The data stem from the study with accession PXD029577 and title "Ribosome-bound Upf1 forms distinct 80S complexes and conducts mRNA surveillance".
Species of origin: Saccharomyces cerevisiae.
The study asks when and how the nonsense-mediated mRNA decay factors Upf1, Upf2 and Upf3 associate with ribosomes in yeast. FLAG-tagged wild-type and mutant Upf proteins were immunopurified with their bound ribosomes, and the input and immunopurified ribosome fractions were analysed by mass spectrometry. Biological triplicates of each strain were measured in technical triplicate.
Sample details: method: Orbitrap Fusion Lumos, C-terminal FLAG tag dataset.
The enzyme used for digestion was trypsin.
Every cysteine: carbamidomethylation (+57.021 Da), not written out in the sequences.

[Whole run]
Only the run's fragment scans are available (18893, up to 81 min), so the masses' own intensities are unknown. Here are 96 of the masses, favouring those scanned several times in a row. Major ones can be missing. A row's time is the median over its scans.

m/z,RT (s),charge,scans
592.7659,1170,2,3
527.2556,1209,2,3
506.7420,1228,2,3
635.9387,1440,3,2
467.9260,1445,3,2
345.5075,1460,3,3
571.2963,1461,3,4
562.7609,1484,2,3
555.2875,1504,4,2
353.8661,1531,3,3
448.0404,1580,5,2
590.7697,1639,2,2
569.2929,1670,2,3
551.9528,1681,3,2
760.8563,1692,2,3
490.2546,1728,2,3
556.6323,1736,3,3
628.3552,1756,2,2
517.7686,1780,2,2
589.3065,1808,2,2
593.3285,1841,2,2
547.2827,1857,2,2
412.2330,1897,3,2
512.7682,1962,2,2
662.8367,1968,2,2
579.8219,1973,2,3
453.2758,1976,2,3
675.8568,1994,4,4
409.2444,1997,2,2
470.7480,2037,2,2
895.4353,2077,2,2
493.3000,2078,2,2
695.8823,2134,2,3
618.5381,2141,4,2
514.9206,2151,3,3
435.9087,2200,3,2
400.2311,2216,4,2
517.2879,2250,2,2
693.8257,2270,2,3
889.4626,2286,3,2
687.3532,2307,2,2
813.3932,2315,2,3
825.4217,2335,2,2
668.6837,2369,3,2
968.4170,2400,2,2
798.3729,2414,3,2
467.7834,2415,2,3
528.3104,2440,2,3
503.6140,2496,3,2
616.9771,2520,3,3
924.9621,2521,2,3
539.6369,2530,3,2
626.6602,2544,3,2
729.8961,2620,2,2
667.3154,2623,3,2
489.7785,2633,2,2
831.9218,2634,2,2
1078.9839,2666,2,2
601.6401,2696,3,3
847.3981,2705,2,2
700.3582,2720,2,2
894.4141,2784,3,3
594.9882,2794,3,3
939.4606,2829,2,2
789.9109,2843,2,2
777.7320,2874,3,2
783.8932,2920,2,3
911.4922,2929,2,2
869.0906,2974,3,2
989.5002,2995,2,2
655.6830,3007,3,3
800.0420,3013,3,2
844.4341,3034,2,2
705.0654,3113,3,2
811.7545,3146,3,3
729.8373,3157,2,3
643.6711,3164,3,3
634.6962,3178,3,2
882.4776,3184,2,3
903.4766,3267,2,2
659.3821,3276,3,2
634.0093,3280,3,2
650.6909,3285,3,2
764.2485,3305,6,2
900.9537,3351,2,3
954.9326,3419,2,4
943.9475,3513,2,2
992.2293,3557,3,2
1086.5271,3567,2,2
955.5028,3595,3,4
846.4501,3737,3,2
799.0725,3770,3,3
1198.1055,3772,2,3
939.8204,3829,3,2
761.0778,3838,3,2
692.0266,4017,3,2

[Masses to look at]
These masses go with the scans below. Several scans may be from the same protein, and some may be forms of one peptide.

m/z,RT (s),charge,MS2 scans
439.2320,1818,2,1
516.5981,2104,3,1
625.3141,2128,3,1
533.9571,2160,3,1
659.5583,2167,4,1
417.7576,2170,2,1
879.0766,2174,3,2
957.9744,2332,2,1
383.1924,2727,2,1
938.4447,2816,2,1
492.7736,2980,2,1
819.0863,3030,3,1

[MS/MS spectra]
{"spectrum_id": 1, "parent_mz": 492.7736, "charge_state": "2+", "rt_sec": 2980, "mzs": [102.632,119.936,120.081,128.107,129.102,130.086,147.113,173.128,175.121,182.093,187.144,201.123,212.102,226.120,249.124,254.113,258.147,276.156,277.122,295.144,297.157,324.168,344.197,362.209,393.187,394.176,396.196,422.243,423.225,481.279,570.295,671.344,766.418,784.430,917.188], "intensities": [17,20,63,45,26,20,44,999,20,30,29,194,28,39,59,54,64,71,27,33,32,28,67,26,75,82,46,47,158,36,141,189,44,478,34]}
Rank 1: SILTFFEK
Certainty: confident
From: ERAD-associated E3 ubiquitin-protein ligase DOA10 (SSM4, P40318)
Matched peaks: [(120.081, "immonium F"), (129.102, "y1-H2O"), (130.086, "y1-NH3"), (147.113, "y1"), (173.128, "a2"), (201.123, "b2"), (249.124, "TF internal"), (258.147, "y2-H2O"), (276.156, "y2"), (277.122, "FE internal"), (295.144, "FF internal"), (344.197, "LTF-H2O internal"), (362.209, "LTF internal"), (396.196, "TFF internal"), (423.225, "y3"), (570.295, "y4"), (671.344, "y5"), (766.418, "y6-H2O"), (784.430, "y6")]

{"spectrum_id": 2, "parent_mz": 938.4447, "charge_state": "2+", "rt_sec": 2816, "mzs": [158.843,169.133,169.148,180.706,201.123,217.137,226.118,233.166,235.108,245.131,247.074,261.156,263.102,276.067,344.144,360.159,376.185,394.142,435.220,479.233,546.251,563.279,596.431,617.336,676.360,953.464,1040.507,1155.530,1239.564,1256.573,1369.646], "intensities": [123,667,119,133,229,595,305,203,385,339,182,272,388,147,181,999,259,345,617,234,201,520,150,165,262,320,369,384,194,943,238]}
Rank 1: LMDFLTDSYNLQSSNK
Certainty: confident
From: Nucleolar complex protein 4 (NOC4, Q06512)
Matched peaks: [(217.137, "a2"), (235.108, "DF-CO internal"), (245.131, "b2"), (247.074, "MD internal"), (261.156, "y2"), (263.102, "DF internal"), (360.159, "b3"), (376.185, "DFL internal"), (394.142, "MDF internal"), (435.220, "y4"), (546.251, "y5-NH3"), (563.279, "y5"), (676.360, "y6"), (953.464, "y8"), (1040.507, "y9"), (1155.530, "y10"), (1239.564, "y11-NH3"), (1256.573, "y11"), (1369.646, "y12")]

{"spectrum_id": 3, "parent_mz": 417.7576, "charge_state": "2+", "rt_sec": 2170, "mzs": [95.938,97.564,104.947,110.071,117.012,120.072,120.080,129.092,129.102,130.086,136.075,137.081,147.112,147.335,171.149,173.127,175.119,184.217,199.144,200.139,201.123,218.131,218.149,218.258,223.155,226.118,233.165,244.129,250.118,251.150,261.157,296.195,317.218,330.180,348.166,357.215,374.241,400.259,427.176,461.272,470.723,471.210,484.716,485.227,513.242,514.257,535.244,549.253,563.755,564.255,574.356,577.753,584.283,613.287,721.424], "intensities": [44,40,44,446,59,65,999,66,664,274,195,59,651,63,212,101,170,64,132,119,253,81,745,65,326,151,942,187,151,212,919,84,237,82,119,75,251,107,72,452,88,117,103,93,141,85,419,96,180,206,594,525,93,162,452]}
Rank 1: IFLSLNK
Certainty: confident
From: Guanine nucleotide-binding protein alpha-1 subunit (GPA1, P08539)
Matched peaks: [(120.080, "immonium F"), (129.102, "y1-H2O"), (130.086, "y1-NH3"), (147.112, "y1"), (173.127, "LS-CO internal"), (201.123, "LS internal"), (233.165, "a2"), (244.129, "y2-NH3"), (261.157, "b2"), (357.215, "y3-NH3"), (374.241, "b3"), (461.272, "b4"), (574.356, "b5"), (721.424, "y6")]

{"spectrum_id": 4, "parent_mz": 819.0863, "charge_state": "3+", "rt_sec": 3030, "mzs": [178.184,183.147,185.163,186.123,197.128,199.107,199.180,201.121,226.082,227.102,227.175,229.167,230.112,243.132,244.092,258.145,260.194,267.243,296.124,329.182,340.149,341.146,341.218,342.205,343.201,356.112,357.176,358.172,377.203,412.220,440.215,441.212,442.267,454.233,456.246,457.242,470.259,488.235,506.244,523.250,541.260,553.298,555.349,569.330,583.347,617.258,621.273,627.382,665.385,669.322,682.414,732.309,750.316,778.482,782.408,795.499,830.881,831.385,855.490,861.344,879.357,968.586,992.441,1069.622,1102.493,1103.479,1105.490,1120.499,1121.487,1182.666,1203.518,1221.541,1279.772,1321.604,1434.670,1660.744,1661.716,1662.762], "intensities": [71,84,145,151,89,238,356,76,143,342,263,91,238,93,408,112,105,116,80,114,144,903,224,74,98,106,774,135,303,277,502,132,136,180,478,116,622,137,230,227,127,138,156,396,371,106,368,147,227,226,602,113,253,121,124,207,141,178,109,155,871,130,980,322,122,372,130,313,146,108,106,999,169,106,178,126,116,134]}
Rank 1: LINELVIPENVTQLEEDETEK
Certainty: confident
From: Nucleolar complex protein 4 (NOC4, Q06512)
Matched peaks: [(199.107, "PE-CO internal"), (199.180, "a2"), (226.082, "NE-H2O internal"), (227.102, "PE internal"), (227.175, "b2"), (230.112, "TQ internal"), (243.132, "EL internal"), (244.092, "NE internal"), (258.145, "y2-H2O"), (329.182, "VTQ internal"), (341.146, "PEN internal"), (341.218, "b3"), (342.205, "ELV internal"), (357.176, "INE internal"), (377.203, "y3"), (440.215, "PENV internal"), (442.267, "a4"), (454.233, "IPEN internal"), (456.246, "NELV internal"), (470.259, "b4"), (488.235, "y4-H2O"), (506.244, "y4"), (541.260, "PENVT internal"), (555.349, "a5"), (583.347, "b5"), (621.273, "y5"), (665.385, "b6-NH3"), (669.322, "PENVTQ internal"), (682.414, "b6"), (732.309, "y6-H2O"), (750.316, "y6"), (795.499, "b7"), (830.881, "y14++"), (831.385, "y14++ isotope"), (861.344, "y7-H2O"), (879.357, "y7"), (992.441, "y8"), (1102.493, "y9-H2O"), (1103.479, "y9-NH3"), (1120.499, "y9"), (1221.541, "y10"), (1434.670, "y12"), (1660.744, "y14")]

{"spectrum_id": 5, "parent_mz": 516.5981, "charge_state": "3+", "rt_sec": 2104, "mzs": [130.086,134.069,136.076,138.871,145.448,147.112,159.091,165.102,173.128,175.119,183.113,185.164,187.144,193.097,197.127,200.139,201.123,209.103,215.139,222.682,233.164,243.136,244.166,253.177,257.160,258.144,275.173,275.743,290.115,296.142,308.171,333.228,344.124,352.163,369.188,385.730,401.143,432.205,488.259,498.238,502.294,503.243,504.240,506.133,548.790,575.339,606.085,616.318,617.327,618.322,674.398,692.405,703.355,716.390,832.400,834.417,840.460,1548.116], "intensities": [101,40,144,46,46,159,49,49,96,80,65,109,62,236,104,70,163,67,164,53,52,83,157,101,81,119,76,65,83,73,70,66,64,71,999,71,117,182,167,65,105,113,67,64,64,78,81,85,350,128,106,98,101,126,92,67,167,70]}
Rank 1: FFHALSEVDNIQK
Certainty: confident
From: Vacuolar protein sorting-associated protein 54 (VPS54, Q12071)
Matched peaks: [(130.086, "y1-NH3"), (147.112, "y1"), (243.136, "y4-NH3++"), (257.160, "y2-H2O"), (258.144, "y2-NH3"), (275.173, "y2"), (432.205, "b3"), (502.294, "y4"), (503.243, "b4"), (616.318, "b5"), (617.327, "y5"), (618.322, "y11-H2O++"), (703.355, "b6"), (716.390, "y6"), (832.400, "b7")]

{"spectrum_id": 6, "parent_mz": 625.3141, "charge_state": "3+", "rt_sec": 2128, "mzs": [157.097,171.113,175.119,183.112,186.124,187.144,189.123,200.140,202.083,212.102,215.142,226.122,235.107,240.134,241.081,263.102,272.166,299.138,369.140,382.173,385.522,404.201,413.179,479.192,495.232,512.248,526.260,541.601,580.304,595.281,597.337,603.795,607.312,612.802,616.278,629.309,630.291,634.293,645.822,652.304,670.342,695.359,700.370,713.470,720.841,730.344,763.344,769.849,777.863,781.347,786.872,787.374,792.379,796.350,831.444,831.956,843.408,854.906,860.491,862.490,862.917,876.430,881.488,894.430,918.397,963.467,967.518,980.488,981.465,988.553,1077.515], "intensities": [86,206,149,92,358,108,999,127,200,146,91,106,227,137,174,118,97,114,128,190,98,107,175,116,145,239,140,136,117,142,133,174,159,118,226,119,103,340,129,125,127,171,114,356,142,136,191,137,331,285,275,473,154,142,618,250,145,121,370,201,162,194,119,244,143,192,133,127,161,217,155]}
Rank 1: EEQKHELSKDFSNLGI
Certainty: fairly confident
From: ATP-dependent helicase NAM7 (NAM7, P30771)
Matched peaks: [(171.113, "y2-H2O"), (189.123, "y2"), (241.081, "b2-H2O"), (369.140, "b3-H2O"), (382.173, "b6-H2O++"), (603.795, "b10-H2O++"), (634.293, "b5-H2O"), (652.304, "b5"), (720.841, "b12-H2O++"), (763.344, "b6-H2O"), (777.863, "b13-H2O++"), (781.347, "b6"), (786.872, "b13++"), (787.374, "b13++ isotope"), (843.408, "b14++"), (862.917, "b15-H2O++"), (894.430, "b7"), (981.465, "b8")]

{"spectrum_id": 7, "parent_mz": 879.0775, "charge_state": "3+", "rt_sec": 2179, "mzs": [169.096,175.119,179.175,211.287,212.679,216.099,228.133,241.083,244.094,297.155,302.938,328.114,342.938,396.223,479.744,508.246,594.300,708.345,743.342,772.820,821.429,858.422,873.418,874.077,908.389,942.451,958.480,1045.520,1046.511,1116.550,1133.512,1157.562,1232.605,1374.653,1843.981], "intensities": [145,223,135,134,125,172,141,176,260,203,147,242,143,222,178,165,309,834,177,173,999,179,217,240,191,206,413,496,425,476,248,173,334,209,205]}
Rank 1: NEIDDRNLYQEEASHLNSNFAR
Certainty: confident
From: ATP-dependent helicase NAM7 (NAM7, P30771)
Matched peaks: [(175.119, "y1"), (216.099, "a2"), (228.133, "NL internal"), (244.094, "b2"), (479.744, "y8++"), (594.300, "y5"), (708.345, "y6"), (743.342, "b6"), (821.429, "y7"), (958.480, "y8"), (1045.520, "y9"), (1116.550, "y10"), (1133.512, "b9"), (1374.653, "y12")]

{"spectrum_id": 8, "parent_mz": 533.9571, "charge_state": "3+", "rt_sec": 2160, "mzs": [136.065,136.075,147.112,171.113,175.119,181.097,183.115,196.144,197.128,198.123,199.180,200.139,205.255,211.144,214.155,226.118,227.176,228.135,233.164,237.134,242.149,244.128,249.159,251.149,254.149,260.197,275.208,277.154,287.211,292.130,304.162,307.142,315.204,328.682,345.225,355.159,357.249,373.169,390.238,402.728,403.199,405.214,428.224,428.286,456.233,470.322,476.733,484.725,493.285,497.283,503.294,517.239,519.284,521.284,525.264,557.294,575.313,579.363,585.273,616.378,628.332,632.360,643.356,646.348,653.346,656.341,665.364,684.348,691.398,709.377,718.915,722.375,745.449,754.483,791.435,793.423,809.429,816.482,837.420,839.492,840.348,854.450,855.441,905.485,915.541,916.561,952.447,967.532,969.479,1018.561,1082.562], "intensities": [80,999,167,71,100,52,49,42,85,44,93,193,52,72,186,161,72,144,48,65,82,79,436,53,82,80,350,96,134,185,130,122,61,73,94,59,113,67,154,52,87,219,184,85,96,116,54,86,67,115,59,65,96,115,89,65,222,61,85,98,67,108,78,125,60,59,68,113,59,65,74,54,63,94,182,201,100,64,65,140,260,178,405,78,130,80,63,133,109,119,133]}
Rank 1: LYQIINPDLM(ox)HVK
Certainty: confident
From: Nucleolar complex protein 4 (NOC4, Q06512)
Matched peaks: [(136.075, "immonium Y"), (147.112, "y1"), (249.159, "a2"), (277.154, "b2"), (405.214, "b3"), (428.224, "y7++"), (476.733, "y8-NH3++"), (579.363, "y5-CH4SO"), (643.356, "y5"), (653.346, "y11-H2O++"), (791.435, "y7-CH4SO"), (837.420, "y7-H2O"), (855.441, "y7"), (905.485, "y8-CH4SO"), (952.447, "y8-NH3"), (969.479, "y8"), (1018.561, "y9-CH4SO"), (1082.562, "y9")]
Probably mixed in: TALHLEQYATEGLR/3 at m/z 534.61, with y1 175.119, y3 345.225, y5 575.313, y6 646.348, b6 665.364, b7 793.423

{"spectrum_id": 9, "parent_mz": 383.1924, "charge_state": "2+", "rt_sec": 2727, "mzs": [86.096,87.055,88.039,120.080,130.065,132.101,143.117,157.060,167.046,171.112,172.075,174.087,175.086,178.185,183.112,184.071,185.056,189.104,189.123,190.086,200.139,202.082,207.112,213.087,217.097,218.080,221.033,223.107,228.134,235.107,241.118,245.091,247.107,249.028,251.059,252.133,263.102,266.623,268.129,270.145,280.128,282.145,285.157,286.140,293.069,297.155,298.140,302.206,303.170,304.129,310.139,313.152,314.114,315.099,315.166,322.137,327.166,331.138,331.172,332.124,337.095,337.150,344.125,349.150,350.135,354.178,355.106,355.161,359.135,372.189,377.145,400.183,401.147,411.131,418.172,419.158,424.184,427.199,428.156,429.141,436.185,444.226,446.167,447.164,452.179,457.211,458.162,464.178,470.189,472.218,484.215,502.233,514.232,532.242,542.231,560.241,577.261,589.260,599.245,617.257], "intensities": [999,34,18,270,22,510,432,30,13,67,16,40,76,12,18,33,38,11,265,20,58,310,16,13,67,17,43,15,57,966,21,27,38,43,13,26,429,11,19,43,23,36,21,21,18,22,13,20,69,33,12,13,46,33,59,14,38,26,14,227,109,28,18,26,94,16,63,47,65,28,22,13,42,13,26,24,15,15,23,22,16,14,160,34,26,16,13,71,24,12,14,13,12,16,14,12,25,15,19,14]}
Rank 1: DFSNLGI
Certainty: confident
From: ATP-dependent helicase NAM7 (NAM7, P30771)
Matched peaks: [(86.096, "immonium L/I"), (87.055, "immonium N"), (88.039, "a1"), (120.080, "immonium F"), (132.101, "y1"), (171.112, "y2-H2O"), (174.087, "SN-CO internal"), (184.071, "SN-H2O internal"), (189.123, "y2"), (200.139, "NL-CO internal"), (202.082, "SN internal"), (228.134, "NL internal"), (235.107, "a2"), (245.091, "b2-H2O"), (263.102, "b2"), (285.157, "NLG internal"), (297.155, "SNL-H2O internal"), (302.206, "y3"), (315.166, "SNL internal"), (322.137, "a3"), (331.138, "FSN-H2O internal"), (332.124, "b3-H2O"), (349.150, "FSN internal"), (350.135, "b3"), (372.189, "SNLG internal"), (436.185, "a4"), (446.167, "b4-H2O"), (464.178, "b4"), (560.241, "b5-NH3"), (577.261, "b5"), (617.257, "b6-NH3")]

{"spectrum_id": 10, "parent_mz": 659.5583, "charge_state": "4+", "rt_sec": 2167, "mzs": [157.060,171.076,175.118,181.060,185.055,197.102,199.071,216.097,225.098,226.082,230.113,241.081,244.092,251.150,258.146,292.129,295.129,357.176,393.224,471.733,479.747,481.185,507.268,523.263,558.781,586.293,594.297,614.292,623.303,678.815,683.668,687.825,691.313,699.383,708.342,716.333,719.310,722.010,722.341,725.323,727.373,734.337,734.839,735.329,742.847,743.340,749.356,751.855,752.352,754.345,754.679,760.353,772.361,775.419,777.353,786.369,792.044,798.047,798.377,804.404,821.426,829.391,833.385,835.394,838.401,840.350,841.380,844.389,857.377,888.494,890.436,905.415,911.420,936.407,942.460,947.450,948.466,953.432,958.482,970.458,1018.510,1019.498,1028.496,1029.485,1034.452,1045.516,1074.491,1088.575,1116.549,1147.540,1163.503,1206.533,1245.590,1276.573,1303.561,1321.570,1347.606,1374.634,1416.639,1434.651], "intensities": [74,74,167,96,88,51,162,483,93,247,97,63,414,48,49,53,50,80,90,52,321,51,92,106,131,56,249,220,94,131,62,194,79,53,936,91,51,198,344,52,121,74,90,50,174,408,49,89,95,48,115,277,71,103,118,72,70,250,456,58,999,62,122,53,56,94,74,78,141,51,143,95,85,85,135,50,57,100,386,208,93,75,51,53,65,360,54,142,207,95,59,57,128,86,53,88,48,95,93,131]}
Same neutral mass as scan 7, in a different charge state and at about the same time. Shared peaks include scan 7's y5, y6, y7, y8, y8++, y9, y10 and y12.
Rank 1: NEIDDRNLYQEEASHLNSNFAR
Certainty: confident
From: ATP-dependent helicase NAM7 (NAM7, P30771)
Matched peaks: [(175.118, "y1"), (197.102, "SH-CO internal"), (216.097, "a2"), (225.098, "SH internal"), (226.082, "b2-H2O"), (244.092, "b2"), (251.150, "HL internal"), (292.129, "YQ internal"), (357.176, "b3"), (393.224, "y3"), (479.747, "y8++"), (507.268, "y4"), (523.263, "y9++"), (558.781, "y10++"), (594.297, "y5"), (614.292, "y11-H2O++"), (623.303, "y11++"), (678.815, "y12-H2O++"), (683.668, "y17+++"), (687.825, "y12++"), (691.313, "y6-NH3"), (708.342, "y6"), (722.010, "y18+++"), (722.341, "y18+++ isotope"), (725.323, "b6-H2O"), (742.847, "y13-H2O++"), (743.340, "b6"), (751.855, "y13++"), (752.352, "y13++ isotope"), (760.353, "y19+++"), (798.047, "y20+++"), (798.377, "y20+++ isotope"), (804.404, "y7-NH3"), (821.426, "y7"), (833.385, "y14++"), (840.350, "b7-NH3"), (857.377, "b7"), (942.460, "a8"), (953.432, "b8-NH3"), (958.482, "y8"), (970.458, "b8"), (1028.496, "y9-NH3"), (1045.516, "y9"), (1116.549, "y10"), (1245.590, "y11"), (1374.634, "y12")]

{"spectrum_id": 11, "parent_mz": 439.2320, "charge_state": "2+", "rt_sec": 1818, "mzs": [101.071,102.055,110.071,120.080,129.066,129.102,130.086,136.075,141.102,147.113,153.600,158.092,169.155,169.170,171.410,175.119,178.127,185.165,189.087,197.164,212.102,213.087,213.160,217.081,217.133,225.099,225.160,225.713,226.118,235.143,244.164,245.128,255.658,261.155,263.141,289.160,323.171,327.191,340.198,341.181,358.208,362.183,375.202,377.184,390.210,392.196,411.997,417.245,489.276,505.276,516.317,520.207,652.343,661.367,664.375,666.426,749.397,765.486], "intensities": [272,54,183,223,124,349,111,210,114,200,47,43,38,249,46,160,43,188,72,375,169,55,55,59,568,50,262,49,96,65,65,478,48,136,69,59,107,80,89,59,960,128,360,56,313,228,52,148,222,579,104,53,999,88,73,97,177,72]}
Rank 1: GAPFFPNK
Certainty: confident
From: Nucleolar complex protein 4 (NOC4, Q06512)
Matched peaks: [(101.071, "a2"), (120.080, "immonium F"), (129.066, "b2"), (129.102, "y1-H2O"), (130.086, "y1-NH3"), (147.113, "y1"), (212.102, "PN internal"), (217.133, "PF-CO internal"), (226.118, "b3"), (245.128, "PF internal"), (261.155, "y2"), (340.198, "y3-H2O"), (341.181, "y3-NH3"), (358.208, "y3"), (375.202, "y6++"), (392.196, "PFF internal"), (505.276, "y4"), (652.343, "y5"), (749.397, "y6")]

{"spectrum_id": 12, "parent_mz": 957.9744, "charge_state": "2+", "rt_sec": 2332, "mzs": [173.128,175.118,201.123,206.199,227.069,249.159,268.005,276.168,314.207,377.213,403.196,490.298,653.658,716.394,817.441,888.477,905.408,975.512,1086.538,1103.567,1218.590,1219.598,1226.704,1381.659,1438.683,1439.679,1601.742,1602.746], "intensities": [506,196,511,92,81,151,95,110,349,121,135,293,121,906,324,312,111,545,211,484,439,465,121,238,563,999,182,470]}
Rank 1: SLIYGYDQSATPELTTR
Certainty: confident
From: ERAD-associated E3 ubiquitin-protein ligase DOA10 (SSM4, P40318)
Matched peaks: [(173.128, "a2"), (175.118, "y1"), (201.123, "b2"), (276.168, "y2"), (314.207, "b3"), (377.213, "y3"), (490.298, "y4"), (716.394, "y6"), (817.441, "y7"), (888.477, "y8"), (975.512, "y9"), (1086.538, "y10-NH3"), (1103.567, "y10"), (1218.590, "y11"), (1219.598, "y11 isotope"), (1381.659, "y12"), (1438.683, "y13"), (1601.742, "y14")]

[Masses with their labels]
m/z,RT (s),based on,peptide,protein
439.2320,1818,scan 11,GAPFFPNK,NOC4
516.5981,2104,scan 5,FFHALSEVDNIQK,VPS54
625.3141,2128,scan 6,EEQKHELSKDFSNLGI,NAM7
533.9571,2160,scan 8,LYQIINPDLM(ox)HVK,NOC4
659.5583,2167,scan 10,NEIDDRNLYQEEASHLNSNFAR,NAM7
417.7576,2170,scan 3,IFLSLNK,GPA1
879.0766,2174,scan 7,NEIDDRNLYQEEASHLNSNFAR,NAM7
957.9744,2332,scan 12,SLIYGYDQSATPELTTR,SSM4
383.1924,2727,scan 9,DFSNLGI,NAM7
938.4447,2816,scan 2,LMDFLTDSYNLQSSNK,NOC4
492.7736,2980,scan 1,SILTFFEK,SSM4
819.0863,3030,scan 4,LINELVIPENVTQLEEDETEK,NOC4

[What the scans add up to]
- Scans 1 and 12: 2 peptides of ERAD-associated E3 ubiquitin-protein ligase DOA10 (SSM4, P40318). These scans cover residues 120-127 and 173-189 of its 1319 residues.
- Scans 2, 4, 8 and 11: 4 peptides of Nucleolar complex protein 4 (NOC4, Q06512). These scans cover residues 30-50, 139-146, 295-310 and 341-353 of its 552 residues.
- Scans 6, 7, 9 and 10: 3 peptides of ATP-dependent helicase NAM7 (NAM7, P30771). These scans cover residues 930-951 and 956-971 of its 971 residues.